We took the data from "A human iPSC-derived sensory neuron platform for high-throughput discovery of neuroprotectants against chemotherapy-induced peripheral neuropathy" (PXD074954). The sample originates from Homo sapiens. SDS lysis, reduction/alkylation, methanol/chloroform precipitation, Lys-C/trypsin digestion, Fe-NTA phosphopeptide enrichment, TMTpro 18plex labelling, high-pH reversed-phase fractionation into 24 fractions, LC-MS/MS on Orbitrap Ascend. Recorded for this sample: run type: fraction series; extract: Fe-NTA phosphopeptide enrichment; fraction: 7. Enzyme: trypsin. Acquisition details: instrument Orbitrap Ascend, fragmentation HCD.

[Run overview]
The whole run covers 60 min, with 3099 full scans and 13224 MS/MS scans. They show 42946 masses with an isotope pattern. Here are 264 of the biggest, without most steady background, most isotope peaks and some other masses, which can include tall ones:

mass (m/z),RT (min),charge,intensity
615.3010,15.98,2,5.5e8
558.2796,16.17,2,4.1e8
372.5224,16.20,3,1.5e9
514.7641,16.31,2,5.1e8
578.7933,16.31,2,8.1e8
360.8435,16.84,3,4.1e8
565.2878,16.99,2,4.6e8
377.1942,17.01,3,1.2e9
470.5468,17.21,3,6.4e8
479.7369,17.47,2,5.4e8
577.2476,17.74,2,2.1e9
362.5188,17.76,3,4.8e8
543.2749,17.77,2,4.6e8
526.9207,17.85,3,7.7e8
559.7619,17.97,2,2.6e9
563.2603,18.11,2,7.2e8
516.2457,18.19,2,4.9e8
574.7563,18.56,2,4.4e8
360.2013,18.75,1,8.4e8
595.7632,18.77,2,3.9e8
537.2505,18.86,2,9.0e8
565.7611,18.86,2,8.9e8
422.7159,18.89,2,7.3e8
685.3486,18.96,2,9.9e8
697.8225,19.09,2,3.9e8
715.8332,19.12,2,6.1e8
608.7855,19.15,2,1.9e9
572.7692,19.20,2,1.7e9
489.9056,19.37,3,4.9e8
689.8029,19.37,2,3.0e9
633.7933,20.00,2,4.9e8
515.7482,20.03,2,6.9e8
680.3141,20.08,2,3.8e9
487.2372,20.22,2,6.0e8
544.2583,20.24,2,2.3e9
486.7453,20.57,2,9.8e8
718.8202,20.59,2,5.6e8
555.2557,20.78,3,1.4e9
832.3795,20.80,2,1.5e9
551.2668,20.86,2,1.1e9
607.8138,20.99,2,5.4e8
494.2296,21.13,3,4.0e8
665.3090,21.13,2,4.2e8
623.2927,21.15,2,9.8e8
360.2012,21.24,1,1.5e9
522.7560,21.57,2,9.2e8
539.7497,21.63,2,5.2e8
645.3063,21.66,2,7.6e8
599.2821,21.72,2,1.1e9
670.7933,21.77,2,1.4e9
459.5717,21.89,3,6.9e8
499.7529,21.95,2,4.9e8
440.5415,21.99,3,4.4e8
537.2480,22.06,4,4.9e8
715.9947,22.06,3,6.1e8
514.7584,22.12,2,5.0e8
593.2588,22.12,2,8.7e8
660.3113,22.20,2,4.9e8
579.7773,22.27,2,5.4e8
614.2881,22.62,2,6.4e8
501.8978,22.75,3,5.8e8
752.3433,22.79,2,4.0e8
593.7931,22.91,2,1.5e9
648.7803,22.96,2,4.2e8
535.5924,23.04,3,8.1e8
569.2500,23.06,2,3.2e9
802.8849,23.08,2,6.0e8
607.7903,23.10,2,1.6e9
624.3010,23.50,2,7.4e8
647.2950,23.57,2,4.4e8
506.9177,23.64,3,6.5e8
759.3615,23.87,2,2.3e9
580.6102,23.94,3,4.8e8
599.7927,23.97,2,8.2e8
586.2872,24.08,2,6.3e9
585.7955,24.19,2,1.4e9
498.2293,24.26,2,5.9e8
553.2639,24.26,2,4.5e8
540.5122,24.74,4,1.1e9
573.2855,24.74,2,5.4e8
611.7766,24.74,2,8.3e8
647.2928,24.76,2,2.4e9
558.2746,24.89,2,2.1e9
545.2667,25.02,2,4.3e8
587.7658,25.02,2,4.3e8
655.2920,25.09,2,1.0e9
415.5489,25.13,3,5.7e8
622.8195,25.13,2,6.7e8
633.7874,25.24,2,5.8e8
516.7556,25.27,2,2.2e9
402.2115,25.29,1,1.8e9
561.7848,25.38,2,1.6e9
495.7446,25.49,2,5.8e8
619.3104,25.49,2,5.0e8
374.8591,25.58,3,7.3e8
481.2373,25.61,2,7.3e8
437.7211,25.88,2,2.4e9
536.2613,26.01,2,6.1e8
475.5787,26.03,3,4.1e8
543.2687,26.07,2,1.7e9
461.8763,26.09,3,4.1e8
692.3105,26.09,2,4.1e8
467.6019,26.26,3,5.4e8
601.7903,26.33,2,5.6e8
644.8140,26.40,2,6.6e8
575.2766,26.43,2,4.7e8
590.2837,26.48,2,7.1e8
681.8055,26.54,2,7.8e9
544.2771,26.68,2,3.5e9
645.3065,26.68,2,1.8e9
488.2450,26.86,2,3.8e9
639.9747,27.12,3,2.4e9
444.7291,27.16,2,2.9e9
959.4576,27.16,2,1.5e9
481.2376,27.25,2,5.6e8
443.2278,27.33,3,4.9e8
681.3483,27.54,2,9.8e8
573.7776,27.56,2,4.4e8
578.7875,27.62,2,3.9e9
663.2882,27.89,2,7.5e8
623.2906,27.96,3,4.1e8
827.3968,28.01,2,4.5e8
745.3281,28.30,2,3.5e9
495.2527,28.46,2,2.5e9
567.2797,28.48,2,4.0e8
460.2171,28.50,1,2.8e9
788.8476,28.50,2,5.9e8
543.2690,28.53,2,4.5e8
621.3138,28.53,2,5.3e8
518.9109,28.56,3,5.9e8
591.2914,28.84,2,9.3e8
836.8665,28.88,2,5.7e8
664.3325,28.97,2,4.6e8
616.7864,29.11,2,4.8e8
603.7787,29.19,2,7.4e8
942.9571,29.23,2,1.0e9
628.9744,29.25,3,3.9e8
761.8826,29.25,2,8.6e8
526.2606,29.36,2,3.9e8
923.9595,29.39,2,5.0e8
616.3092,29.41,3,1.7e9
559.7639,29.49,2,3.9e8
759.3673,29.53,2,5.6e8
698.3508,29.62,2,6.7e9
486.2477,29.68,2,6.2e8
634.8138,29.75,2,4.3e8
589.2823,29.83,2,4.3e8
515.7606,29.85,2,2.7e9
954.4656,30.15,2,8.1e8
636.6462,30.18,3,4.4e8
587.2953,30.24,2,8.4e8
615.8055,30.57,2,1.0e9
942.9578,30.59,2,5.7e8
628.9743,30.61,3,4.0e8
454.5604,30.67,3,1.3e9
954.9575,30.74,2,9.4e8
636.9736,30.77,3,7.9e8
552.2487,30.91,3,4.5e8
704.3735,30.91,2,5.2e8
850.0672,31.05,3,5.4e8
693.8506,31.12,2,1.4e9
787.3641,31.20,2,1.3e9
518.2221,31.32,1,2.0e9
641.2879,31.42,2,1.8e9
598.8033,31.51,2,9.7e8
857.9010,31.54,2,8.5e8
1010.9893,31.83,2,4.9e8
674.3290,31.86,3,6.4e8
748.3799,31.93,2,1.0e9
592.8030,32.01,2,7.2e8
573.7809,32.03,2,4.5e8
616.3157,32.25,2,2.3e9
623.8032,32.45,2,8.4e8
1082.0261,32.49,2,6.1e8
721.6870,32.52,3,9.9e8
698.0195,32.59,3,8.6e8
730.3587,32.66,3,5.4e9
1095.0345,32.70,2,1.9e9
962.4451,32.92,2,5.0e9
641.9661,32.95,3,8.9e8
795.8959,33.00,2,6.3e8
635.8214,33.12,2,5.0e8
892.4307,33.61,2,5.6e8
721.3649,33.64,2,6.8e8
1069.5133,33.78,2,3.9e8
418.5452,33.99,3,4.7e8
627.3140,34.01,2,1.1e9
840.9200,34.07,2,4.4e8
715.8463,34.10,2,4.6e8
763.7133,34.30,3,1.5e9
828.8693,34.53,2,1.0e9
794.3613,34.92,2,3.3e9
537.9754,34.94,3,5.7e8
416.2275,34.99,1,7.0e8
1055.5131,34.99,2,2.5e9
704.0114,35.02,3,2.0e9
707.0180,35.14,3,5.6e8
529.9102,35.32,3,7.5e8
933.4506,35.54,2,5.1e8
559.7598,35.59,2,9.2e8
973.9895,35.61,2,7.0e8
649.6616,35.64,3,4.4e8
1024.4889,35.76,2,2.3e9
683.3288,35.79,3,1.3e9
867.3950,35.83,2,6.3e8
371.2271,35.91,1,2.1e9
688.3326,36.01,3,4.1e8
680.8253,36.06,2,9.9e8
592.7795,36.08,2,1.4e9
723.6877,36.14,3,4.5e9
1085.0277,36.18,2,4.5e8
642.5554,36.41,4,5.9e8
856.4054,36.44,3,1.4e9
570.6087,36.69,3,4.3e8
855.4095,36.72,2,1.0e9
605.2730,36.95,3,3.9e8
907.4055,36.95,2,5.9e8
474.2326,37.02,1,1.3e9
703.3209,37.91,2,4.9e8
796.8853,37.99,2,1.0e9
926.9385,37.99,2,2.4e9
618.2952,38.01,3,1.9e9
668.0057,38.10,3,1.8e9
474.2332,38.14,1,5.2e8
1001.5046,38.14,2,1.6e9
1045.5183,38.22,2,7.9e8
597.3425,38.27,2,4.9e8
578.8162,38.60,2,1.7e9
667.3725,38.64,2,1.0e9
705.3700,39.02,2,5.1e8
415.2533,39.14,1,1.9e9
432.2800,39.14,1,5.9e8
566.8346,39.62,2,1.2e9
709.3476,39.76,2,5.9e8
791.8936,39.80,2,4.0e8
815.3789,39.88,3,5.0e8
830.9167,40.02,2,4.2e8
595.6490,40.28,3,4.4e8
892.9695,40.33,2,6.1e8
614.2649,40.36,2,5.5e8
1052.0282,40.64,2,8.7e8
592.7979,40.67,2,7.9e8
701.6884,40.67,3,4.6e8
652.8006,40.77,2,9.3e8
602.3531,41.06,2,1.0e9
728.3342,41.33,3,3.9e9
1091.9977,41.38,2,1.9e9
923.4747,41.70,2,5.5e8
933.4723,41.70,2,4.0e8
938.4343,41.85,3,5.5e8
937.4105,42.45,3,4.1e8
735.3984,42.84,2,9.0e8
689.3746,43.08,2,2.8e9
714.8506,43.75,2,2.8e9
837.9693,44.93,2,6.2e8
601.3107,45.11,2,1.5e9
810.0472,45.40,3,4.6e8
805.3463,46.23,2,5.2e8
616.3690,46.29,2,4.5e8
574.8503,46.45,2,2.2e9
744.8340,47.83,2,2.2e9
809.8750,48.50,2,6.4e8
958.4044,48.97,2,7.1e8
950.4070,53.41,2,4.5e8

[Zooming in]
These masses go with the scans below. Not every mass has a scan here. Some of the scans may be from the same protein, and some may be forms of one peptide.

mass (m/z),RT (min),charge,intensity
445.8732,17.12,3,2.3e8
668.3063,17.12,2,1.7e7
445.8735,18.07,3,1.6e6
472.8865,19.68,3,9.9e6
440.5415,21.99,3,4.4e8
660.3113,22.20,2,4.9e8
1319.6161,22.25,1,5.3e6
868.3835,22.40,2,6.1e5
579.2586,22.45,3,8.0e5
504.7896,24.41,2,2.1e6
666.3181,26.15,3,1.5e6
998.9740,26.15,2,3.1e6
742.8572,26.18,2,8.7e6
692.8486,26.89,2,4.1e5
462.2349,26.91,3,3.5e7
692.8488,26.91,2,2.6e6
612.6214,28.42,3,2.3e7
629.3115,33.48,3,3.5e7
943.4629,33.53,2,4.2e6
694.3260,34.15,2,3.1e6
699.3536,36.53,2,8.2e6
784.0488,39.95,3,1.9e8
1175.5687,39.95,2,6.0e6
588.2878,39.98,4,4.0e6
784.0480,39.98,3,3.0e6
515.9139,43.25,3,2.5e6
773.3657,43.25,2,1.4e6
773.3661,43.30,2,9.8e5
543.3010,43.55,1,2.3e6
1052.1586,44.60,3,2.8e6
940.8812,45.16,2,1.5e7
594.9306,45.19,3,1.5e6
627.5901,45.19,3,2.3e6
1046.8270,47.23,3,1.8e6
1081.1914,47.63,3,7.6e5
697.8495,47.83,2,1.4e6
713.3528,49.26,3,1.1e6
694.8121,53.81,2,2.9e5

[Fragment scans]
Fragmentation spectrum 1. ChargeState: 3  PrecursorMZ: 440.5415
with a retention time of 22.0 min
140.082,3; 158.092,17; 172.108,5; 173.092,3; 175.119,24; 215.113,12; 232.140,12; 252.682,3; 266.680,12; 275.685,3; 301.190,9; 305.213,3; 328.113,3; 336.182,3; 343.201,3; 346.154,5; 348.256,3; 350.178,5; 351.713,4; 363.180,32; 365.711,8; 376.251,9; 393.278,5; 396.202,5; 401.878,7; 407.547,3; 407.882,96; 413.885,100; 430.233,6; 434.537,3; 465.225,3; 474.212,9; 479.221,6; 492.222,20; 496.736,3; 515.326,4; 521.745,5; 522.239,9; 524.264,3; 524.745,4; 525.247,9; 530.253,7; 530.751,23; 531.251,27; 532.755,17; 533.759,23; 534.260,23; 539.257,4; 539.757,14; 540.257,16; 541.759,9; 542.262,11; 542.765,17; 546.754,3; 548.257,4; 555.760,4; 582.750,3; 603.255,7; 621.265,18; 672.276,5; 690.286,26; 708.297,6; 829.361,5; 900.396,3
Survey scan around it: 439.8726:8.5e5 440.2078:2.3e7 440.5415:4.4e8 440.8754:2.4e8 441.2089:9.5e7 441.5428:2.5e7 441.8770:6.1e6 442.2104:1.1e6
Fragment assignments: 158.092 [y1-NH3], 175.119 [y1], 215.113 [y2-NH3], 232.140 [y2], 266.680 [b2++], 301.190 [b3-H3PO4++], 305.213 [tag ion], 346.154 [y3-NH3], 348.256 [a1], 350.178 [b3++], 363.180 [y3], 365.711 [b4-H3PO4++], 376.251 [b1], 407.882 [precursor-H3PO4+++], 430.233 [b5-H3PO4++], 434.537 [precursor-H2O+++], 474.212 [y4-H2O], 479.221 [b5++], 492.222 [y4], 515.326 [b2-NH3], 524.264 [b7-H3PO4++], 603.255 [y5-H2O], 621.265 [y5], 690.286 [y6-H3PO4]
ID: (+304.21)-ARS(+79.97)EEMGR [near certain]
From: Ubiquitin carboxyl-terminal hydrolase 8 (USP8, P40818)

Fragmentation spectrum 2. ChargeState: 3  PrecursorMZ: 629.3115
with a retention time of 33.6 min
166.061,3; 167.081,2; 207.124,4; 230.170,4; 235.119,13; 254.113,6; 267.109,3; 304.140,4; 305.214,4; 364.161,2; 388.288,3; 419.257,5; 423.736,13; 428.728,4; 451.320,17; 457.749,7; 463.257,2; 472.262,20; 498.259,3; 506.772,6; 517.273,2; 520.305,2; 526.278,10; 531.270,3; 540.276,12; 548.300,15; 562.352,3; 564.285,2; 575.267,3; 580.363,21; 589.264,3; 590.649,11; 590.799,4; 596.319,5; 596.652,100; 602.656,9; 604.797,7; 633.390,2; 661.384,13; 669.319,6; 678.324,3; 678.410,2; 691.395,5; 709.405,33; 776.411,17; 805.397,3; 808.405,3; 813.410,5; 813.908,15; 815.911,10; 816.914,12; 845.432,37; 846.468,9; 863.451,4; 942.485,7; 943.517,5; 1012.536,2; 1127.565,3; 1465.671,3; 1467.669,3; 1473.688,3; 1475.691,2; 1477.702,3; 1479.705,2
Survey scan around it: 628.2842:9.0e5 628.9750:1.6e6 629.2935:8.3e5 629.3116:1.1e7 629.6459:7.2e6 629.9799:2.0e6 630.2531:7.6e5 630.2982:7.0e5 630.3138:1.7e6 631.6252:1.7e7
Fragment assignments: 207.124 [int(PH-CO)], 235.119 [int(PH)], 267.109 [int(HE)], 305.214 [tag ion], 364.161 [int(PHE)], 419.257 [b1], 423.736 [y4++], 451.320 [y1], 463.257 [y5-H2O++], 472.262 [y5++], 506.772 [y6-H3PO4++], 520.305 [a2], 531.270 [b2-NH3], 540.276 [b7-H3PO4++], 548.300 [b2], 562.352 [y2-H2O], 564.285 [y7-H3PO4++], 580.363 [y2], 589.264 [b7++], 596.652 [precursor-H3PO4+++], 604.797 [b8-H3PO4++], 633.390 [a3], 661.384 [b3], 669.319 [b9-H3PO4++], 691.395 [y3-H2O], 709.405 [y3], 776.411 [b4], 845.432 [b5-H3PO4], 846.468 [y4], 942.485 [b6-H3PO4], 943.517 [y5], 1012.536 [y6-H3PO4], 1127.565 [y7-H3PO4], 1467.669 [y9]
ID: (+304.21)-NELDS(+79.97)PHEEK(+304.21) [near certain]
From: tRNA methyltransferase 10 homolog A (TRMT10A, Q8TBZ6)

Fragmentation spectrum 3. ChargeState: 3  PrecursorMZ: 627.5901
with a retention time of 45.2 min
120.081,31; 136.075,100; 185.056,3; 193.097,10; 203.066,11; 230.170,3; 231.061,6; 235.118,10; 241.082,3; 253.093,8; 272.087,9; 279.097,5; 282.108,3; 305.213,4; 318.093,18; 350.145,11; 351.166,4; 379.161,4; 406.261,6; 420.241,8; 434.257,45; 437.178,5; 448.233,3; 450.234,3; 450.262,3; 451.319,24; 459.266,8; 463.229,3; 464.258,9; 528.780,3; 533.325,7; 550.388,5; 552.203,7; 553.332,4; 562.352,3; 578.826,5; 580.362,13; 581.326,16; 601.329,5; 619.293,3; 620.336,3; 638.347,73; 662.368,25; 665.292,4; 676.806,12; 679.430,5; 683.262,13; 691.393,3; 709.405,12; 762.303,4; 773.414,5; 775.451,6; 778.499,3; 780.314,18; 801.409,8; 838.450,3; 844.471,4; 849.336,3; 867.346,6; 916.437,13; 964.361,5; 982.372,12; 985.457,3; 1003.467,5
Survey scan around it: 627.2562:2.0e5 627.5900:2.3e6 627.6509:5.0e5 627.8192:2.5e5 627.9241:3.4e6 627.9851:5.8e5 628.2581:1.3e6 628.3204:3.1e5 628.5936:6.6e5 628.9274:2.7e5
Fragment assignments: 120.081 [imm(F)], 136.075 [imm(Y)], 203.066 [y2-H3PO4], 235.118 [int(PH)], 253.093 [int(HD)], 279.097 [int(YD)], 305.213 [tag ion], 318.093 [y3-H3PO4], 350.145 [int(PHD)], 406.261 [a1], 434.257 [b1], 437.178 [int(DSPH)], 463.229 [int(PHDL)], 553.332 [a2], 581.326 [b2], 619.293 [b8++], 620.336 [b3-H2O], 638.347 [b3], 676.806 [b9++], 683.262 [y6-H3PO4], 773.414 [a4], 780.314 [y7-H3PO4], 801.409 [b4], 867.346 [y8-H3PO4], 916.437 [b5], 982.372 [y9-H3PO4], 985.457 [b6-H2O], 1003.467 [b6]
ID: (+304.21)-EFGYDSPHDLDS(+79.97)D [near certain]
From: Probable RNA polymerase II nuclear localization protein SLC7A6OS (SLC7A6OS, Q96CW6)

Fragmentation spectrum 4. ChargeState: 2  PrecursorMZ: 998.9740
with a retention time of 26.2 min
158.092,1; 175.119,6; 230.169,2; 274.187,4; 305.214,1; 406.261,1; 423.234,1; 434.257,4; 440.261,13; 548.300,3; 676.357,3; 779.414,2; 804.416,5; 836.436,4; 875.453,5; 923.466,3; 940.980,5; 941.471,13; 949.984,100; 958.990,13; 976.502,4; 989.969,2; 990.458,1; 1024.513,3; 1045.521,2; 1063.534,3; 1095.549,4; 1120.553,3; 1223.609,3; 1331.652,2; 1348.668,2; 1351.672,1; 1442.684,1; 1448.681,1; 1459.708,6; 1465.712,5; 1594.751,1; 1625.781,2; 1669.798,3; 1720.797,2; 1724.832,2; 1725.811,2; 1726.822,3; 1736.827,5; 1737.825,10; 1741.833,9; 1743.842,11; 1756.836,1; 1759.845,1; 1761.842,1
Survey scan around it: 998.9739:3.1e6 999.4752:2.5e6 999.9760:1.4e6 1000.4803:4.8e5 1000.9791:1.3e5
Fragment assignments: 158.092 [y1-NH3], 175.119 [y1], 274.187 [y2], 305.214 [tag ion], 406.261 [a1], 434.257 [b1], 440.261 [y4-H3PO4], 548.300 [b2], 676.357 [b3], 779.414 [y7-H3PO4], 804.416 [b4], 836.436 [y8-H3PO4], 875.453 [b5], 923.466 [y9-H3PO4], 949.984 [precursor-H3PO4++], 976.502 [b6], 989.969 [precursor-H2O++], 990.458 [precursor-NH3++], 1024.513 [y10-H3PO4], 1045.521 [b7-H2O], 1063.534 [b7], 1095.549 [y11-H3PO4], 1120.553 [b8], 1223.609 [y12-H3PO4], 1331.652 [b10], 1351.672 [y13-H3PO4], 1442.684 [b11-NH3], 1459.708 [b11], 1465.712 [y14-H3PO4], 1625.781 [b13-H3PO4]
ID: (+304.21)-ENQQATSGPNQPS(+79.97)VR [near certain]
From: Y-box-binding protein 3 (YBX3, P16989)

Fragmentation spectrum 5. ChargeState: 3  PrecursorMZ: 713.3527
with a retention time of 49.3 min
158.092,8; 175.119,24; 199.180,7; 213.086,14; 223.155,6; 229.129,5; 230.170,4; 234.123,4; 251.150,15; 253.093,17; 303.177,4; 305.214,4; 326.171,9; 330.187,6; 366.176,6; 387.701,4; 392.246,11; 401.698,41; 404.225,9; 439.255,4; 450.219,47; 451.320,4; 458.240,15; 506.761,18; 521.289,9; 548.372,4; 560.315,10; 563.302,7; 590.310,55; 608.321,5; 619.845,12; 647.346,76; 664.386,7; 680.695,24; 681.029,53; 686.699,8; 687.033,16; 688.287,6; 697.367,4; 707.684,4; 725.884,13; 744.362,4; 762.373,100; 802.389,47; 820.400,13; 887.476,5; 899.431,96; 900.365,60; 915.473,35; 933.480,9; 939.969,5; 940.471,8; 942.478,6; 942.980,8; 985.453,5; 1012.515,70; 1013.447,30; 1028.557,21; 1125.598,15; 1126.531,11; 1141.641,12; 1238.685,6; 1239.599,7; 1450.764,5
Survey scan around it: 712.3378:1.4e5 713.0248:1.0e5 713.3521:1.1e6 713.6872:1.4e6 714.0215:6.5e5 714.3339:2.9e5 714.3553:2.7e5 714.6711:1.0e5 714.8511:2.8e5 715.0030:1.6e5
Fragment assignments: 158.092 [y1-NH3], 175.119 [y1], 213.086 [int(PD)], 223.155 [int(LH-CO)], 229.129 [y2-NH3], 251.150 [int(LH)], 253.093 [int(HD)], 305.214 [tag ion], 326.171 [int(PDL)], 366.176 [int(LHD)], 392.246 [b1], 404.225 [y4], 439.255 [int(PDLI)], 450.219 [y9++], 506.761 [y10++], 521.289 [b2], 560.315 [y6], 563.302 [y11++], 590.310 [b3-H3PO4], 619.845 [y12++], 647.346 [y7], 680.695 [precursor-H3PO4+++], 681.029 [precursor-H3PO4+++ isotope], 688.287 [b3], 697.367 [b10-H3PO4++], 725.884 [y14++], 744.362 [y8-H2O], 762.373 [y8], 802.389 [b5-H3PO4], 899.431 [y9], 900.365 [b5], 915.473 [b6-H3PO4], 933.480 [b16-H3PO4++], 985.453 [a6], 1012.515 [y10], 1013.447 [b6], 1028.557 [b7-H3PO4], 1125.598 [y11], 1126.531 [b7], 1141.641 [b8-H3PO4], 1238.685 [y12], 1450.764 [y14]
ID: (+304.21)-SES(+79.97)PDLILHDSGVSAAR [near certain]
From: Transcription factor Sp9 (SP9, P0CG40)

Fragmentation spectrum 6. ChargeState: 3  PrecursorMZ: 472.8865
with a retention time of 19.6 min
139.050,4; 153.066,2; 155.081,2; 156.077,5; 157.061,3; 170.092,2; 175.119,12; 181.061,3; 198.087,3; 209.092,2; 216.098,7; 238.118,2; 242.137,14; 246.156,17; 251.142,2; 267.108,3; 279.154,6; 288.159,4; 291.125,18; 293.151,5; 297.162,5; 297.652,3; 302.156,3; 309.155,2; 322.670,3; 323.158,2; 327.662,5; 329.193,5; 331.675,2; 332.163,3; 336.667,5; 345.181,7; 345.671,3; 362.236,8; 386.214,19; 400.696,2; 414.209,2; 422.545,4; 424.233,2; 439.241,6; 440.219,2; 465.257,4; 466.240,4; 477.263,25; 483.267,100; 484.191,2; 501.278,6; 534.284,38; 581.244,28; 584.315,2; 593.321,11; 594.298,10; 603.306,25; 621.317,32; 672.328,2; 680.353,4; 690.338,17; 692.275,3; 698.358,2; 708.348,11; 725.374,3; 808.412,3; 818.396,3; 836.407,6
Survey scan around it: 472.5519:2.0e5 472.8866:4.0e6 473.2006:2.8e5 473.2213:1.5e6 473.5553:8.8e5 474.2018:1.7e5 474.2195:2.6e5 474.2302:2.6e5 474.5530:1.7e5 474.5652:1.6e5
Fragment assignments: no ion series assigned
ID: none found

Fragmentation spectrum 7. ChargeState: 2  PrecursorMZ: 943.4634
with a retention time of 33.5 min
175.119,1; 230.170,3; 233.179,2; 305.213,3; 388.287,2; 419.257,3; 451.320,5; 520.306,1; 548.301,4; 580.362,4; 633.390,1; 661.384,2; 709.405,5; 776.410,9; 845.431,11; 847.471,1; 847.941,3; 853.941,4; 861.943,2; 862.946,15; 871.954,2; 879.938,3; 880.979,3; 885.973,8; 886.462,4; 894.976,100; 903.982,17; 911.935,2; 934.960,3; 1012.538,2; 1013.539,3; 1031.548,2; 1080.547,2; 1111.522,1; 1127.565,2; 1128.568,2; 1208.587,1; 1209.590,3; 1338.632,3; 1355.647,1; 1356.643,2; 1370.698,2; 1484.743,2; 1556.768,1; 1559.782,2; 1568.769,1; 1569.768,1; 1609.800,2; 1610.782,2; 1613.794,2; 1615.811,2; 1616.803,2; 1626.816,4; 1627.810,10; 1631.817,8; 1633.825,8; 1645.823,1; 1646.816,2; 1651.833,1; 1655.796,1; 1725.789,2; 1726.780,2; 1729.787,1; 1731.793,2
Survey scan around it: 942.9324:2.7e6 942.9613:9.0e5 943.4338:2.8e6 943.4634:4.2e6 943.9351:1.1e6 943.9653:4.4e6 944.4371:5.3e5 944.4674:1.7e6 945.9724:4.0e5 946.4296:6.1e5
The same neutral mass as scan 2, in a different charge state and at about the same time. The peaks in common include that scan's b1, b2, b3, b4, y1, y2 and y3.
Fragment assignments: 305.213 [tag ion], 419.257 [b1], 451.320 [y1], 520.306 [a2], 548.301 [b2], 580.362 [y2], 633.390 [a3], 661.384 [b3], 709.405 [y3], 776.410 [b4], 845.431 [b5-H3PO4], 1012.538 [y6-H3PO4], 1127.565 [y7-H3PO4], 1128.568 [y7-H3PO4 isotope], 1208.587 [b8-H3PO4], 1338.632 [y8]
ID: (+304.21)-NELDS(+79.97)PHEEK(+304.21) [near certain]
From: tRNA methyltransferase 10 homolog A (TRMT10A, Q8TBZ6)

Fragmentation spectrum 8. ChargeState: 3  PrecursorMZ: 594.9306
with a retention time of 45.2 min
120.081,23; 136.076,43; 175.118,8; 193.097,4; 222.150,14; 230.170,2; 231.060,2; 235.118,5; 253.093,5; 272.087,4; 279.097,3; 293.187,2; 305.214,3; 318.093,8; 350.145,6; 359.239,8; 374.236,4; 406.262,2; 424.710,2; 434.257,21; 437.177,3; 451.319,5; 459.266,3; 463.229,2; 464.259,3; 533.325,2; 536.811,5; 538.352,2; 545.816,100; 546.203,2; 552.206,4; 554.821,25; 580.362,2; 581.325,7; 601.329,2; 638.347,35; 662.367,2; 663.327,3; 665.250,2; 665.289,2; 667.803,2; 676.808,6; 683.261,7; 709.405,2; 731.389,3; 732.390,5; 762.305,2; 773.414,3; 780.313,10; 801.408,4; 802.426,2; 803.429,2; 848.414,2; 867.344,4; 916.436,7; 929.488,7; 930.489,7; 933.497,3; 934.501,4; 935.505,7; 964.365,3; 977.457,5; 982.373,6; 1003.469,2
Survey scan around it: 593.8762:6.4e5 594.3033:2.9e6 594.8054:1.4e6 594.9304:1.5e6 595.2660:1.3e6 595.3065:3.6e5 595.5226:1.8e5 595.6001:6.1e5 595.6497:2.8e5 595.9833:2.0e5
Compared with scan 3, the neutral mass is about 97.98 Da lighter. Recurring here: that scan's b1, b2, b3, b4, b5, b6 and b9++.
Fragment assignments: 120.081 [imm(F)], 136.076 [imm(Y)], 235.118 [int(PH)], 253.093 [int(HD)], 279.097 [int(YD)], 305.214 [tag ion], 318.093 [y3], 350.145 [int(PHD)], 406.262 [a1], 434.257 [b1], 437.177 [int(DSPH)], 463.229 [int(PHDL)], 546.203 [y5], 581.325 [b2], 638.347 [b3], 665.250 [y6-H2O], 667.803 [b9-H2O++], 676.808 [b9++], 683.261 [y6], 762.305 [y7-H2O], 773.414 [a4], 780.313 [y7], 801.408 [b4], 867.344 [y8], 916.436 [b5], 964.365 [y9-H2O], 982.373 [y9], 1003.469 [b6]
ID: (+304.21)-EFGYDSPHDLDS(-18.01)D [likely]
From: Probable RNA polymerase II nuclear localization protein SLC7A6OS (SLC7A6OS, Q96CW6), if the peptide is right

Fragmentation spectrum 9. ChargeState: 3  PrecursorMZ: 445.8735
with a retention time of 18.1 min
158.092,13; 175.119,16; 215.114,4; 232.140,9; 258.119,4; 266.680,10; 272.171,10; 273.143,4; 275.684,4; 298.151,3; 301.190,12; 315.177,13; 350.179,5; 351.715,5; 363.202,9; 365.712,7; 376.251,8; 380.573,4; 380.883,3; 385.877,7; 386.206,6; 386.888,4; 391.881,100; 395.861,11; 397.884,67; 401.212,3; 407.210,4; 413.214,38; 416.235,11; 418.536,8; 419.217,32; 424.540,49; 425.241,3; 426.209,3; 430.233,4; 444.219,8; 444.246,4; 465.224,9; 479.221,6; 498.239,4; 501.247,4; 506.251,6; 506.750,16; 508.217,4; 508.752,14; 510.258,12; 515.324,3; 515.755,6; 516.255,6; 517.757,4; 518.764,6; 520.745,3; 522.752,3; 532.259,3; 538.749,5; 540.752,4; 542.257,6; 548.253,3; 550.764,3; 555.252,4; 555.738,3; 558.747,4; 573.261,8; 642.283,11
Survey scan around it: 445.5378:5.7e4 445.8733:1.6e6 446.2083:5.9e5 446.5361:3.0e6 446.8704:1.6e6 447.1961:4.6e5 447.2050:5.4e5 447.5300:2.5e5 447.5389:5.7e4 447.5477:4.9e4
Relative to scan 1, this peptide measures about 16.00 Da heavier. Shared peaks include scan 1's b1, b2++, b3++, b5++, y1 and y2. Moved by the same mass: that scan's y4 to 508.217.
Fragment assignments: 158.092 [y1-NH3], 175.119 [y1], 215.114 [y2-NH3], 232.140 [y2], 266.680 [b2++], 301.190 [b3-H3PO4++], 315.177 [y3-CH4SO], 350.179 [b3++], 365.712 [b4-H3PO4++], 376.251 [b1], 413.214 [precursor-H3PO4+++], 424.540 [precursor-CH4SO+++], 430.233 [b5-H3PO4++], 444.219 [y4-CH4SO], 479.221 [b5++], 508.217 [y4], 515.324 [b2-NH3], 532.259 [b7-H3PO4++], 573.261 [y5-CH4SO]
ID: (+304.21)-ARS(+79.97)EEM(+15.99)GR [near certain]
From: Ubiquitin carboxyl-terminal hydrolase 8 (USP8, P40818)

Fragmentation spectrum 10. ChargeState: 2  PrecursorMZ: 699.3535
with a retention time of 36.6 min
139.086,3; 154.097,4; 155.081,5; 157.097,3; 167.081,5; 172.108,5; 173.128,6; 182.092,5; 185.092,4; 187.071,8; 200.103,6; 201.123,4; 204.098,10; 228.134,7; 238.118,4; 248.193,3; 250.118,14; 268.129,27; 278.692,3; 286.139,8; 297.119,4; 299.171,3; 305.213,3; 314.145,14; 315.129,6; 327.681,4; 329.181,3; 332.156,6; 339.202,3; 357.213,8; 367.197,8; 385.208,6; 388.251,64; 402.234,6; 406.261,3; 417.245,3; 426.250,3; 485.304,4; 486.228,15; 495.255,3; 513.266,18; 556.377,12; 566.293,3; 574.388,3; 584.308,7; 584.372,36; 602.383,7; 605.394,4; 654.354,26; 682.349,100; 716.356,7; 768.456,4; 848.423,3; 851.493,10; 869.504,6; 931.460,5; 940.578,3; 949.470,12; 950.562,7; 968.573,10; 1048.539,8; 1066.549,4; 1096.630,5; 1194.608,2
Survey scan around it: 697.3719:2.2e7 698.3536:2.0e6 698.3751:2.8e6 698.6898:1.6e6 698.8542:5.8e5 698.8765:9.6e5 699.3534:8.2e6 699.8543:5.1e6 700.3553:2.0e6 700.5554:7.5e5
Fragment assignments: 157.097 [int(PS-CO)], 167.081 [int(PS-H2O)], 172.108 [int(QA-CO)], 173.128 [int(TV-CO)], 185.092 [int(PS)], 187.071 [y2-NH3], 200.103 [int(QA)], 201.123 [int(TV)], 204.098 [y2], 228.134 [int(VQ)], 268.129 [int(PST-H2O)], 286.139 [int(PST)], 299.171 [int(VQA)], 305.213 [tag ion], 314.145 [y3-H2O], 315.129 [y3-NH3], 329.181 [int(TVQ)], 332.156 [y3], 385.208 [int(VPST)], 485.304 [b2-H3PO4], 486.228 [b1], 513.266 [int(PSTVQ)], 584.372 [b3-H3PO4], 654.354 [a3], 682.349 [b3], 716.356 [y7], 768.456 [b5-H3PO4], 848.423 [b5-H2O], 869.504 [b6-H3PO4], 949.470 [b6-H2O], 968.573 [b7-H3PO4], 1048.539 [b7-H2O], 1066.549 [b7], 1096.630 [b8-H3PO4], 1194.608 [b8]
ID: (+304.21)-T(+79.97)PVPSTVQAN [near certain]
From: Cdc42 effector protein 1 (CDC42EP1, Q00587)

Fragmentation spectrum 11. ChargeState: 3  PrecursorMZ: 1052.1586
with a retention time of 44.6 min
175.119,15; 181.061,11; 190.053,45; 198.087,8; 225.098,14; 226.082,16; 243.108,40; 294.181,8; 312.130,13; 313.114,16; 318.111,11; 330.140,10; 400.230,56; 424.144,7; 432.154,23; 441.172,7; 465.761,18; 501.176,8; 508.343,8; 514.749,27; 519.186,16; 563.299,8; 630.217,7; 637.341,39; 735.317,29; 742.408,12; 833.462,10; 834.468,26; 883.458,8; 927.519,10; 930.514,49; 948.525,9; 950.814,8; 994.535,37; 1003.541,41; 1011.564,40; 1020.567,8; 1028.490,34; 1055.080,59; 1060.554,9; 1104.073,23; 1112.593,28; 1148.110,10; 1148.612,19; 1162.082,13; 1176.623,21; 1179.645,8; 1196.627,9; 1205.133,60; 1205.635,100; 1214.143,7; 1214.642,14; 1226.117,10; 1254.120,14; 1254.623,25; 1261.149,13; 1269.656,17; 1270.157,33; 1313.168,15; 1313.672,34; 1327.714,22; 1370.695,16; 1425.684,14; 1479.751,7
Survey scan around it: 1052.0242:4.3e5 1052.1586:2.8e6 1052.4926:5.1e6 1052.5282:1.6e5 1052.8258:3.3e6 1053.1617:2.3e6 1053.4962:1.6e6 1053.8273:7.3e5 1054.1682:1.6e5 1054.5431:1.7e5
Fragment assignments: 175.119 [y1], 190.053 [b1], 243.108 [int(QN)], 294.181 [int(PPV)], 312.130 [int(QNS-H2O)], 318.111 [b2], 330.140 [int(QNS)], 400.230 [y3], 432.154 [b3], 465.761 [y9-H3PO4++], 501.176 [b4-H2O], 514.749 [y9++], 519.186 [b4], 630.217 [b5-H2O], 637.341 [y6-H3PO4], 735.317 [y6], 742.408 [y15-H3PO4++], 833.462 [y8-H3PO4], 834.468 [y17-H3PO4++], 883.458 [y17++], 927.519 [y19-H3PO4++], 930.514 [y9-H3PO4], 1011.564 [y21-H3PO4++], 1028.490 [y9], 1055.080 [y22-H3PO4++], 1060.554 [y21++], 1104.073 [y22++], 1112.593 [y23-H3PO4++], 1148.110 [y24-H3PO4++], 1148.612 [y24-H3PO4++ isotope], 1176.623 [y25-H3PO4++], 1205.133 [y26-H3PO4++], 1205.635 [y26-H3PO4++ isotope], 1254.120 [y26++], 1254.623 [y26++ isotope], 1269.656 [y27-H3PO4++], 1270.157 [y27-H3PO4++ isotope], 1313.168 [y28-H3PO4++], 1313.672 [y28-H3PO4++ isotope], 1327.714 [y14-H3PO4], 1425.684 [y14]
ID: (+42.01)-M(+15.99)QNSEGGADSPASVALRPSAAAPPVPAS(+79.97)PQR [near certain]
From: DNA-binding protein RFX2 (RFX2, P48378)

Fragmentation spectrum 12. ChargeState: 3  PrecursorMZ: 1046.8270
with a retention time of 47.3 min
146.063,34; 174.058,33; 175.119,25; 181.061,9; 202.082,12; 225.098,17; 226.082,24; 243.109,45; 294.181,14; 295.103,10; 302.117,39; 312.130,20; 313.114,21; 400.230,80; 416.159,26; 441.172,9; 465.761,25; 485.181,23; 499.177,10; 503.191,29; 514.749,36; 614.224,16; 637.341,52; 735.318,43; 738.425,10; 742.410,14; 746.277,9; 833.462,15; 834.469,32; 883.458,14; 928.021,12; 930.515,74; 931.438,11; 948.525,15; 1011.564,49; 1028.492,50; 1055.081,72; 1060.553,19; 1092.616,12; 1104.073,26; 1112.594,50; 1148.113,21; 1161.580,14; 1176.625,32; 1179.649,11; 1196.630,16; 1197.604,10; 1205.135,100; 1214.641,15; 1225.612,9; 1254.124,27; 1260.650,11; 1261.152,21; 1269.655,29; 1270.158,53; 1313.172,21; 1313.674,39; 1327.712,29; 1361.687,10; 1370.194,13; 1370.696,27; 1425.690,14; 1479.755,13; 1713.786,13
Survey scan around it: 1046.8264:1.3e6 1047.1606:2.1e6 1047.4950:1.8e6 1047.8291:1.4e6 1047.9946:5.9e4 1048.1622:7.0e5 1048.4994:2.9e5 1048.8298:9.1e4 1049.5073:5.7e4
Compared with scan 11, this peptide measures about 15.99 Da lighter. Recurring here: that scan's y6, y9, y9++, y14, y17++, y21++, y22++ and y26++. Moved by the same mass: that scan's b1 to 174.058, b2 to 302.117, b3 to 416.159, b4 to 503.191.
Fragment assignments: 146.063 [a1], 174.058 [b1], 175.119 [y1], 202.082 [int(NS)], 243.109 [int(QN)], 294.181 [int(PPV)], 302.117 [b2], 400.230 [y3], 416.159 [b3], 465.761 [y9-H3PO4++], 485.181 [b4-H2O], 503.191 [b4], 514.749 [y9++], 614.224 [b5-H2O], 637.341 [y6-H3PO4], 735.318 [y6], 742.410 [y15-H3PO4++], 746.277 [b7], 833.462 [y8-H3PO4], 834.469 [y17-H3PO4++], 883.458 [y17++], 930.515 [y9-H3PO4], 931.438 [y8], 1011.564 [y21-H3PO4++], 1028.492 [y9], 1055.081 [y22-H3PO4++], 1060.553 [y21++], 1104.073 [y22++], 1112.594 [y23-H3PO4++], 1148.113 [y24-H3PO4++], 1161.580 [y23++], 1176.625 [y25-H3PO4++], 1205.135 [y26-H3PO4++], 1225.612 [y25++], 1254.124 [y26++], 1269.655 [y27-H3PO4++], 1270.158 [y27-H3PO4++ isotope], 1313.172 [y28-H3PO4++], 1313.674 [y28-H3PO4++ isotope], 1327.712 [y14-H3PO4], 1370.194 [y29-H3PO4++], 1370.696 [y29-H3PO4++ isotope], 1425.690 [y14], 1713.786 [b17]
ID: (+42.01)-MQNSEGGADSPASVALRPSAAAPPVPAS(+79.97)PQR [near certain]
From: DNA-binding protein RFX2 (RFX2, P48378)

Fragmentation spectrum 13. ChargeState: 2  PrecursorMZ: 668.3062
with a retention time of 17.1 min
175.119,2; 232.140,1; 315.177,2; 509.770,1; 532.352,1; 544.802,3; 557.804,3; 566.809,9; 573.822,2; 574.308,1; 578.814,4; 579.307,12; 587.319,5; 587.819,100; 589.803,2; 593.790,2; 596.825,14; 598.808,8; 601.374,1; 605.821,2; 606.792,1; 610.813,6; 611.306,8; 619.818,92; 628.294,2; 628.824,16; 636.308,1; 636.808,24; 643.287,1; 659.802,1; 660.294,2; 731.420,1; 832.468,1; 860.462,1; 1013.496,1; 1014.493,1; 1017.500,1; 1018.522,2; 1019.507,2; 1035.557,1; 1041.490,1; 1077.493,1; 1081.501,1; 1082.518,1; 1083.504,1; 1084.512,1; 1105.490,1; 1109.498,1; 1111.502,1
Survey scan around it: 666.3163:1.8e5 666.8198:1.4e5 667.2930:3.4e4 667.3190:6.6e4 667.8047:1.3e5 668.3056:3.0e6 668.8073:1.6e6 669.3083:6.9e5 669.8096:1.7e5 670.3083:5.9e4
Fragment assignments: 175.119 [y1], 232.140 [y2], 315.177 [y3-CH4SO], 532.352 [b2], 601.374 [b3-H3PO4], 636.308 [precursor-CH4SO++], 659.802 [precursor-NH3++]
ID: (+304.21)-ARS(+79.97)EEM(+15.99)GR [very likely]
From: Ubiquitin carboxyl-terminal hydrolase 8 (USP8, P40818)

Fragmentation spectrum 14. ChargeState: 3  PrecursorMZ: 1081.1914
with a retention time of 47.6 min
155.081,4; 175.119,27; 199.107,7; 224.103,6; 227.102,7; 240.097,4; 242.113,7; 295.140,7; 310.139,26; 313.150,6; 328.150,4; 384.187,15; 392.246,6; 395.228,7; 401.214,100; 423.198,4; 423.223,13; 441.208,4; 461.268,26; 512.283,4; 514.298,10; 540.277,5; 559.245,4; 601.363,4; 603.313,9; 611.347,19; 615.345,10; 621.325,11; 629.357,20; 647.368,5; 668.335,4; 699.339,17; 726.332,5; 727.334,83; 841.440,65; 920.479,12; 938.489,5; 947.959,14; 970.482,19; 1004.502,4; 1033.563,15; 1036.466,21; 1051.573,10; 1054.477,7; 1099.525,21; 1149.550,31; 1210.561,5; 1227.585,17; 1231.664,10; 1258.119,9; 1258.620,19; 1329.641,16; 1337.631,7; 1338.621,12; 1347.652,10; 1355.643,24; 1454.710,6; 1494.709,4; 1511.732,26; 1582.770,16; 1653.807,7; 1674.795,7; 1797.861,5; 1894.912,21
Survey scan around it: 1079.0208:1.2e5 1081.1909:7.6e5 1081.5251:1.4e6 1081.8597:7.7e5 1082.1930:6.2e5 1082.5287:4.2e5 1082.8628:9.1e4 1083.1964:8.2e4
Fragment assignments: 155.081 [int(PG)], 175.119 [y1], 199.107 [int(PT)], 224.103 [int(PGS-H2O)], 227.102 [int(EP)], 242.113 [int(PGS)], 310.139 [int(PPD)], 313.150 [int(PGSA)], 328.150 [int(PET)], 384.187 [y3-NH3], 392.246 [b1], 401.214 [y3], 423.223 [int(PPDL)], 441.208 [int(PGSAAG)], 461.268 [b2-H3PO4], 514.298 [y4], 559.245 [b2], 615.345 [y5], 621.325 [int(PPDLPT)], 629.357 [b4-H3PO4], 699.339 [a4], 727.334 [b4], 841.440 [y7], 938.489 [b7-H3PO4], 947.959 [y18++], 970.482 [y8], 1036.466 [b7], 1051.573 [b8-H3PO4], 1099.525 [y9], 1149.550 [b8], 1210.561 [y10-NH3], 1227.585 [y10], 1258.119 [y24++], 1258.620 [y24++ isotope], 1329.641 [b10-H2O], 1337.631 [y11-H2O], 1338.621 [y11-NH3], 1347.652 [b10], 1355.643 [y11], 1454.710 [y12], 1494.709 [y13-NH3], 1511.732 [y13], 1582.770 [y14], 1653.807 [y15], 1797.861 [y17], 1894.912 [y18]
ID: (+304.21)-SS(+79.97)PAPPDLPTPGSAAGVQQEEPETIPER [near certain]
From: Zinc finger and SCAN domain-containing protein 18 (ZSCAN18, Q8TBC5)

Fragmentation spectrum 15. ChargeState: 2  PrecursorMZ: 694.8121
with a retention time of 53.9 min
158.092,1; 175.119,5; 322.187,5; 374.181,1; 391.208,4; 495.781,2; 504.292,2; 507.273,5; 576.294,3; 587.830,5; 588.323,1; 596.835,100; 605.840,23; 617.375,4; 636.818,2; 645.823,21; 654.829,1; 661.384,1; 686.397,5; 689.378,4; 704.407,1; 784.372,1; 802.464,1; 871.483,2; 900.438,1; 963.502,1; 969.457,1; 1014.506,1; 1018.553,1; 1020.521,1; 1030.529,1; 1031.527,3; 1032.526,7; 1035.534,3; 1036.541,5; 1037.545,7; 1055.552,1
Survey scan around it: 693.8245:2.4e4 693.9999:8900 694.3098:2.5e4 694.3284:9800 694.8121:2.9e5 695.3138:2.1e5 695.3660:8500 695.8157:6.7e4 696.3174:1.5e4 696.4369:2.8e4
Fragment assignments: 158.092 [y1-NH3], 175.119 [y1], 322.187 [y2], 391.208 [y3-H3PO4], 504.292 [y4-H3PO4], 507.273 [b2], 576.294 [b3-H3PO4], 617.375 [y5-H3PO4], 645.823 [precursor-H3PO4++], 689.378 [b4-H3PO4], 784.372 [y6-H3PO4], 802.464 [b5-H3PO4], 900.438 [b5], 969.457 [b6-H3PO4]
ID: (+304.21)-SDS(+79.97)LLS(+79.97)FR [very likely]; or (+304.21)-S(+79.97)DSLLS(+79.97)FR [long shot]
Localization is not certain.
From: Cdc42 effector protein 1 (CDC42EP1, Q00587)

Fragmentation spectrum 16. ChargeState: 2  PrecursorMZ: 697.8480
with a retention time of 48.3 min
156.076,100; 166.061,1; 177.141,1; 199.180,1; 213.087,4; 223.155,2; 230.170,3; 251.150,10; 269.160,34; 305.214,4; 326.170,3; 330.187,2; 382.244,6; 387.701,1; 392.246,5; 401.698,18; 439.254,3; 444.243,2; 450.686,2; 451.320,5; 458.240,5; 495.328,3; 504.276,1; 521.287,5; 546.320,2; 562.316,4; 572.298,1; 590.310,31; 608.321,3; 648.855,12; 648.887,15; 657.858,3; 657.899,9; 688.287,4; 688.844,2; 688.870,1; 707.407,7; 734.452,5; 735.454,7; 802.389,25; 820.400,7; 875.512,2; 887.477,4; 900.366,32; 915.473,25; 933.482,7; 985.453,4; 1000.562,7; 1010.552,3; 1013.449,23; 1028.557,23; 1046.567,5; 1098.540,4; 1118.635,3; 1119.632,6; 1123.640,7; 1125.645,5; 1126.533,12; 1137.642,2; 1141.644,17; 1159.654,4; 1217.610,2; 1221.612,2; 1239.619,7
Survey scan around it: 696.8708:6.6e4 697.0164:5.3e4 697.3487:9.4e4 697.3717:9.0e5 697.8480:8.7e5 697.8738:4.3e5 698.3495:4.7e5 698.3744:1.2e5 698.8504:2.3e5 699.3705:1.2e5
Relative to scan 5, the neutral mass is about 743.35 Da lighter. Recurring here: that scan's b1, b2, b3, b5, b6 and b7. Shifted by that mass: that scan's y9 to 156.076 (y1 here), y10 to 269.160 (y2 here), y11 to 382.244 (y3 here), y12 to 495.328 (y4 here), y14 to 707.407 (y6 here).
Fragment assignments: 156.076 [y1], 213.087 [int(PD)], 251.150 [y2-H2O], 269.160 [y2], 305.214 [tag ion], 326.170 [int(PDL)], 382.244 [y3], 392.246 [b1], 439.254 [int(PDLI)], 495.328 [y4], 521.287 [b2], 590.310 [b3-H3PO4], 648.855 [precursor-H3PO4++], 688.287 [b3], 688.844 [precursor-H2O++], 707.407 [y6], 802.389 [b5-H3PO4], 900.366 [b5], 915.473 [b6-H3PO4], 985.453 [a6], 1013.449 [b6], 1028.557 [b7-H3PO4], 1098.540 [a7], 1126.533 [b7], 1141.644 [b8-H3PO4], 1221.612 [b8-H2O], 1239.619 [b8]
ID: (+304.21)-SES(+79.97)PDLILH [near certain]
From: Transcription factor Sp9 (SP9, P0CG40)

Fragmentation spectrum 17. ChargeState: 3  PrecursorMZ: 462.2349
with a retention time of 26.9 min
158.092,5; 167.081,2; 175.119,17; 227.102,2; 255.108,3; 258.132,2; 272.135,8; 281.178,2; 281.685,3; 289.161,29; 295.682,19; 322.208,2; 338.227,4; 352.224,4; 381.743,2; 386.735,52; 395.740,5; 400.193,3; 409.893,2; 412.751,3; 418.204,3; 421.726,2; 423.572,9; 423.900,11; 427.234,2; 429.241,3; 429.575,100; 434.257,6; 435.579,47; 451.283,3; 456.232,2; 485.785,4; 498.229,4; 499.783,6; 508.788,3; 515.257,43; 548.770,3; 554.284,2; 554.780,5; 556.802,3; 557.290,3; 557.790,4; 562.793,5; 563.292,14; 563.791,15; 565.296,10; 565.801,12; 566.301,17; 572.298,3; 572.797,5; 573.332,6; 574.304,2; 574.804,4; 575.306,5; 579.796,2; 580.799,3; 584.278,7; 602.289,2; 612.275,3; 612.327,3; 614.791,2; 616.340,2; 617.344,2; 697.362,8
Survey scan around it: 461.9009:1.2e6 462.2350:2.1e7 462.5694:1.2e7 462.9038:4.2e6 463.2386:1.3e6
Fragment assignments: 158.092 [y1-NH3], 175.119 [y1], 227.102 [int(PE)], 258.132 [y4++], 272.135 [y2-NH3], 289.161 [y2], 295.682 [b2++], 352.224 [b3++], 386.735 [b4-H3PO4++], 400.193 [y3-H2O], 418.204 [y3], 427.234 [y7-H3PO4++], 429.575 [precursor-H3PO4+++], 434.257 [b1], 456.232 [precursor-H2O+++], 498.229 [y4-NH3], 499.783 [b6-H3PO4++], 515.257 [y4], 548.770 [b6++], 556.802 [b7-H3PO4++], 573.332 [b2-NH3], 584.278 [y5-H3PO4], 697.362 [y6-H3PO4]
ID: (+304.21)-ERLS(+79.97)PENR [near certain]
From: Centrosomal protein kizuna (KIZ, Q2M2Z5)

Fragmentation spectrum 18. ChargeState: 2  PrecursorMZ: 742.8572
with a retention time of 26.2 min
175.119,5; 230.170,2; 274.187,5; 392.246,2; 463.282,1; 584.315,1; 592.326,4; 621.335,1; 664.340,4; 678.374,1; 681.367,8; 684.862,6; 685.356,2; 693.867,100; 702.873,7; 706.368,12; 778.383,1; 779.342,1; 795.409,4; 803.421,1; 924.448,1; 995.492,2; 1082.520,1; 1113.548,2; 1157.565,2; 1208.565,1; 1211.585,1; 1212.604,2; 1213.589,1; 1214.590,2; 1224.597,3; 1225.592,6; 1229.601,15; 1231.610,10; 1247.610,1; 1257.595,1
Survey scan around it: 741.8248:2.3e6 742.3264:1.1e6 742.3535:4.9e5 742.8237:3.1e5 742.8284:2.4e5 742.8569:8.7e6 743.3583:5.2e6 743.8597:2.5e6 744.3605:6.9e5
Fragment assignments: 175.119 [y1], 274.187 [y2], 392.246 [b1], 463.282 [b2], 584.315 [y6-H3PO4], 592.326 [b3], 678.374 [a4], 681.367 [y7-H3PO4], 693.867 [precursor-H3PO4++], 706.368 [b4], 779.342 [y7], 795.409 [y8-H3PO4], 803.421 [b5], 924.448 [y9-H3PO4], 995.492 [y10-H3PO4], 1113.548 [b9-H3PO4], 1212.604 [b10-H3PO4]
ID: (+304.21)-SAENPPSGS(+79.97)VR [likely]; or (+304.21)-SAENPPS(+79.97)GSVR [long shot]
Localization is not certain.
From: Mortality factor 4-like protein 2 (MORF4L2, Q15014)

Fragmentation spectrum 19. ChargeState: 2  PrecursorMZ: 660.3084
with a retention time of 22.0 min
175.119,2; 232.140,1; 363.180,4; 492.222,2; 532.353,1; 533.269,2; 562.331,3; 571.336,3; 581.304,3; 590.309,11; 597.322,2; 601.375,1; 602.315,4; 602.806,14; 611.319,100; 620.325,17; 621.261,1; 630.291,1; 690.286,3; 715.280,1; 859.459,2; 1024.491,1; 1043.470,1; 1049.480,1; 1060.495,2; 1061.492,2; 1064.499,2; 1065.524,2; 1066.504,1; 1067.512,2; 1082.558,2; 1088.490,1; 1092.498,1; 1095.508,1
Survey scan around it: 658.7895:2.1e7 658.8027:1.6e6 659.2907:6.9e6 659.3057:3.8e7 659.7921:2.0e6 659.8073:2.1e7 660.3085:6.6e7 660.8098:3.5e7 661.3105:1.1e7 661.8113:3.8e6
The same neutral mass as scan 1, in a different charge state and at about the same time. The peaks in common include scan 1's y1, y2, y3, y4 and y5.
Fragment assignments: 175.119 [y1], 232.140 [y2], 363.180 [y3], 492.222 [y4], 532.353 [b2], 601.375 [b3-H3PO4], 611.319 [precursor-H3PO4++], 621.261 [y5], 690.286 [y6-H3PO4], 859.459 [b5-H3PO4]
ID: (+304.21)-ARS(+79.97)EEMGR [near certain]
From: Ubiquitin carboxyl-terminal hydrolase 8 (USP8, P40818)

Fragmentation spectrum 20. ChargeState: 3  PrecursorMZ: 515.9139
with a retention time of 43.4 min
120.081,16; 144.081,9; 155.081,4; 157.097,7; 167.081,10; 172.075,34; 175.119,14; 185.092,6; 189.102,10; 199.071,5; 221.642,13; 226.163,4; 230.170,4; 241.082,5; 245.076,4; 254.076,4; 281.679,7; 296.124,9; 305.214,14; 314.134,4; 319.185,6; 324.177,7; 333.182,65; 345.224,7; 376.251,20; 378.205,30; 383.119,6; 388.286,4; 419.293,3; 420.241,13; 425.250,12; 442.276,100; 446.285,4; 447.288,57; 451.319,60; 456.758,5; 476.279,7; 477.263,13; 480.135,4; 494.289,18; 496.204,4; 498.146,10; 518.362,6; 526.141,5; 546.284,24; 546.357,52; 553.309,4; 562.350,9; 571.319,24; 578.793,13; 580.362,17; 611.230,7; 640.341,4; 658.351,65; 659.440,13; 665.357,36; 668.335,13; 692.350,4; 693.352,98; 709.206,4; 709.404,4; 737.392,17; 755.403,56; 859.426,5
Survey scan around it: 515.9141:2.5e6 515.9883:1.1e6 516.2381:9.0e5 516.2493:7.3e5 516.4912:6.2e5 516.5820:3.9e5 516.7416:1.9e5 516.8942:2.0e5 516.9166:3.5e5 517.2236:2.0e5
Fragment assignments: 120.081 [imm(F)], 155.081 [int(PG)], 157.097 [int(PS-CO)], 167.081 [int(PS-H2O)], 175.119 [y1], 185.092 [int(PS)], 221.642 [y4++], 296.124 [int(PSE-H2O)], 305.214 [tag ion], 314.134 [int(PSE)], 345.224 [y3], 378.205 [y7++], 420.241 [b1], 425.250 [y4-NH3], 442.276 [y4], 477.263 [b2], 546.284 [b3-H3PO4], 553.309 [y5-H2O], 571.319 [y5], 640.341 [y6-H2O], 658.351 [y6], 693.352 [b4-H3PO4], 737.392 [y7-H2O], 755.403 [y7]
ID: (+304.21)-DGS(+79.97)FPSEPGLR [near certain]
From: Cdc42 effector protein 1 (CDC42EP1, Q00587)

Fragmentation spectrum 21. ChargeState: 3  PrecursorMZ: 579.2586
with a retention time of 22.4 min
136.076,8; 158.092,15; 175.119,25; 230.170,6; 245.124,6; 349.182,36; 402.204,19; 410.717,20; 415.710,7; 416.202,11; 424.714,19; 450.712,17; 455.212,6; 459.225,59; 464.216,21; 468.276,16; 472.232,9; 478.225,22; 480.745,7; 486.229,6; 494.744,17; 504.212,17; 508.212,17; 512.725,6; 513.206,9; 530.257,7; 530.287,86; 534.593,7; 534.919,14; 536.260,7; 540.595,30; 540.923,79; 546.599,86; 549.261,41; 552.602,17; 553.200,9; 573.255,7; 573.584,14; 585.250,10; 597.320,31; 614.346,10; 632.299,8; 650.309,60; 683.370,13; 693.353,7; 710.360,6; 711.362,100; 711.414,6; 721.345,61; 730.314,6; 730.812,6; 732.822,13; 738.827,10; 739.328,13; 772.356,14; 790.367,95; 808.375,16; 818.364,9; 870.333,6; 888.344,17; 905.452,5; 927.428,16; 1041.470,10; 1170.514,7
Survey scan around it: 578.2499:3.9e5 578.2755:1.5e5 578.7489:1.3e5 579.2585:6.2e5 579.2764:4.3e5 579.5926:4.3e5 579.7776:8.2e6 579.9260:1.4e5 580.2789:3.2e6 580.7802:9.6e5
Fragment assignments: 136.076 [imm(Y)], 158.092 [y1-NH3], 175.119 [y1], 245.124 [y2-NH3], 349.182 [y3], 415.710 [b4-H2O++], 416.202 [b4-NH3++], 424.714 [b4++], 459.225 [b5-H3PO4++], 464.216 [y9-H3PO4++], 468.276 [b1], 478.225 [y4], 494.744 [b6-H3PO4++], 508.212 [b5++], 513.206 [y9++], 546.599 [precursor-H3PO4+++], 549.261 [y5], 573.255 [precursor-H2O+++], 573.584 [precursor-NH3+++], 585.250 [b7-H2O++], 597.320 [b2], 632.299 [y6-H2O], 650.309 [y6], 683.370 [a3], 693.353 [b3-H2O], 711.362 [b3], 721.345 [y7], 790.367 [y8-H3PO4], 870.333 [y8-H2O], 888.344 [y8], 927.428 [y9-H3PO4], 1041.470 [y10-H3PO4], 1170.514 [y11-H3PO4]
ID: (+304.21)-YENHS(+79.97)ATAESSR [near certain]
From: Receptor-type tyrosine-protein phosphatase kappa (PTPRK, Q15262)

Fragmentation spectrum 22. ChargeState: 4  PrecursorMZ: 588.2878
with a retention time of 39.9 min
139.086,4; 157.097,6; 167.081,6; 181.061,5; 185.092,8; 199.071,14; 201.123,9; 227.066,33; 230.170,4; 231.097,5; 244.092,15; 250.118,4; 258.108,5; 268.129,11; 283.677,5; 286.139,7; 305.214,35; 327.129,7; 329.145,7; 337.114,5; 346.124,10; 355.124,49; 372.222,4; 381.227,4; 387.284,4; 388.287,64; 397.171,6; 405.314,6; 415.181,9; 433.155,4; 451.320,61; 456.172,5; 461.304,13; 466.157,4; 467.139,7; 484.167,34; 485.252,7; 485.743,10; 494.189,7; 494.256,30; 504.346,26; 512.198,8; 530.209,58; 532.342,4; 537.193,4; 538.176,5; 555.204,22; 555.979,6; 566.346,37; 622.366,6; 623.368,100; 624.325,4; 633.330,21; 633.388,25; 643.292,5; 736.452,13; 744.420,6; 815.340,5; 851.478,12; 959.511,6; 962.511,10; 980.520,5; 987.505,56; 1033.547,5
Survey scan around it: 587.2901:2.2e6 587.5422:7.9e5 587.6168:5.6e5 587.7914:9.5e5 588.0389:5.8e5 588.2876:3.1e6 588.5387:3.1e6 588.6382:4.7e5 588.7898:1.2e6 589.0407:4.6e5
Fragment assignments: 157.097 [int(PS-CO)], 167.081 [int(PS-H2O)], 185.092 [int(PS)], 227.066 [b2-H3PO4], 231.097 [int(TE)], 244.092 [int(DQ)], 258.108 [int(QE)], 268.129 [int(PST-H2O)], 283.677 [y2++], 286.139 [int(PST)], 305.214 [tag ion], 329.145 [int(QEA)], 346.124 [int(TED)], 355.124 [b3-H3PO4], 415.181 [int(PSTE)], 433.155 [int(STED)], 451.320 [y1], 484.167 [b4-H3PO4], 494.256 [b6-H3PO4++], 504.346 [int(AK(+304.21))], 530.209 [int(PSTED)], 555.204 [b5-H3PO4], 566.346 [y2], 623.368 [y3], 624.325 [y9-H2O++], 633.330 [y9++], 633.388 [int(EAK(+304.21))], 643.292 [int(PSTEDL)], 736.452 [y4], 851.478 [y5], 962.511 [y6-H2O], 980.520 [y6], 987.505 [b6-H3PO4]
ID: (+42.01)-S(+79.97)DQEAK(+304.21)PSTEDLGDK(+304.21) [near certain]
From: Small ubiquitin-related modifier 1 (SUMO1, P63165)

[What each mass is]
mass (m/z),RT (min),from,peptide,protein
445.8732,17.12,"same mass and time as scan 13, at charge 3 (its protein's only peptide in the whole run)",(+304.21)-ARS(+79.97)EEM(+15.99)GR,USP8 (rests on one peptide)
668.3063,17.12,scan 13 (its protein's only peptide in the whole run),(+304.21)-ARS(+79.97)EEM(+15.99)GR,USP8 (rests on one peptide)
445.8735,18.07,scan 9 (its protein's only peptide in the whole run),(+304.21)-ARS(+79.97)EEM(+15.99)GR,USP8 (rests on one peptide)
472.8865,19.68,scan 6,no label,-
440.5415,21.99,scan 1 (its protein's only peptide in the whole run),(+304.21)-ARS(+79.97)EEMGR,USP8 (rests on one peptide)
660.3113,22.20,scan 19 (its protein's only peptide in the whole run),(+304.21)-ARS(+79.97)EEMGR,USP8 (rests on one peptide)
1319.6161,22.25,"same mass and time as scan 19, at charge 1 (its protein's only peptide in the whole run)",(+304.21)-ARS(+79.97)EEMGR,USP8 (rests on one peptide)
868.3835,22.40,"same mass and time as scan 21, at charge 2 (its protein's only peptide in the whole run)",(+304.21)-YENHS(+79.97)ATAESSR,PTPRK (rests on one peptide)
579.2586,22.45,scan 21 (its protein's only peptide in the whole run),(+304.21)-YENHS(+79.97)ATAESSR,PTPRK (rests on one peptide)
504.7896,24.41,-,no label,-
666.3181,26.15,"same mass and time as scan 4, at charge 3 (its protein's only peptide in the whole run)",(+304.21)-ENQQATSGPNQPS(+79.97)VR,YBX3 (rests on one peptide)
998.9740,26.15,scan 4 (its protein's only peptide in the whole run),(+304.21)-ENQQATSGPNQPS(+79.97)VR,YBX3 (rests on one peptide)
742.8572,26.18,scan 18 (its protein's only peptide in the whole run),(+304.21)-SAENPPSGS(+79.97)VR (site uncertain),MORF4L2 (rests on one peptide)
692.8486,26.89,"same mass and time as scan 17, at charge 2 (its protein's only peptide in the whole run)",(+304.21)-ERLS(+79.97)PENR,KIZ (rests on one peptide)
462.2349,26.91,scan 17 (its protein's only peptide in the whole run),(+304.21)-ERLS(+79.97)PENR,KIZ (rests on one peptide)
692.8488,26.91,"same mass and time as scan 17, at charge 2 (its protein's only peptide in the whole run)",(+304.21)-ERLS(+79.97)PENR,KIZ (rests on one peptide)
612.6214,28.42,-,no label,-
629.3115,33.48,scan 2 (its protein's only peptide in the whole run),(+304.21)-NELDS(+79.97)PHEEK(+304.21),TRMT10A (rests on one peptide)
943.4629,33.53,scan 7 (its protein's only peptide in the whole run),(+304.21)-NELDS(+79.97)PHEEK(+304.21),TRMT10A (rests on one peptide)
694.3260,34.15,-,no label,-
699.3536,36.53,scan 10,(+304.21)-T(+79.97)PVPSTVQAN,CDC42EP1
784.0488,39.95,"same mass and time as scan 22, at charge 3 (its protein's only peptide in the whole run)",(+42.01)-S(+79.97)DQEAK(+304.21)PSTEDLGDK(+304.21),SUMO1 (rests on one peptide)
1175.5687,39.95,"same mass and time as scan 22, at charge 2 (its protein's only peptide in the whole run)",(+42.01)-S(+79.97)DQEAK(+304.21)PSTEDLGDK(+304.21),SUMO1 (rests on one peptide)
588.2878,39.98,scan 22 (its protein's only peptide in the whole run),(+42.01)-S(+79.97)DQEAK(+304.21)PSTEDLGDK(+304.21),SUMO1 (rests on one peptide)
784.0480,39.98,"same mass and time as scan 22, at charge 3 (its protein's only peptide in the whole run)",(+42.01)-S(+79.97)DQEAK(+304.21)PSTEDLGDK(+304.21),SUMO1 (rests on one peptide)
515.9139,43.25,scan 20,(+304.21)-DGS(+79.97)FPSEPGLR,CDC42EP1
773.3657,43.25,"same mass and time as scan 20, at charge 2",(+304.21)-DGS(+79.97)FPSEPGLR,CDC42EP1
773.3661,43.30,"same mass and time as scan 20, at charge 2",(+304.21)-DGS(+79.97)FPSEPGLR,CDC42EP1
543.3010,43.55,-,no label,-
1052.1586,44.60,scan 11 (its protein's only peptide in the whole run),(+42.01)-M(+15.99)QNSEGGADSPASVALRPSAAAPPVPAS(+79.97)PQR,RFX2 (rests on one peptide)
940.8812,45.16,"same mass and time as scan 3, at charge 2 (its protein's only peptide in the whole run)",(+304.21)-EFGYDSPHDLDS(+79.97)D,SLC7A6OS (rests on one peptide)
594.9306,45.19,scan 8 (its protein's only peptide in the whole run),(+304.21)-EFGYDSPHDLDS(-18.01)D (uncertain),"SLC7A6OS, if the peptide is right (rests on one peptide)"
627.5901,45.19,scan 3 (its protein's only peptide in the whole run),(+304.21)-EFGYDSPHDLDS(+79.97)D,SLC7A6OS (rests on one peptide)
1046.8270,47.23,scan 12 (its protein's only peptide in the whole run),(+42.01)-MQNSEGGADSPASVALRPSAAAPPVPAS(+79.97)PQR,RFX2 (rests on one peptide)
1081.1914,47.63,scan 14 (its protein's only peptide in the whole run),(+304.21)-SS(+79.97)PAPPDLPTPGSAAGVQQEEPETIPER,ZSCAN18 (rests on one peptide)
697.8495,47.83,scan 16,(+304.21)-SES(+79.97)PDLILH,SP9
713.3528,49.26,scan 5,(+304.21)-SES(+79.97)PDLILHDSGVSAAR,SP9
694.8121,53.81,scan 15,(+304.21)-SDS(+79.97)LLS(+79.97)FR (site uncertain),CDC42EP1

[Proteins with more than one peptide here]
- Scans 5 and 16: 2 peptides of Transcription factor Sp9 (SP9, P0CG40). These scans cover residues 438-454 of its 484 residues.
- Scans 10, 15 and 20: 3 peptides of Cdc42 effector protein 1 (CDC42EP1, Q00587). These scans cover residues 178-188, 190-197 and 367-376 of its 391 residues.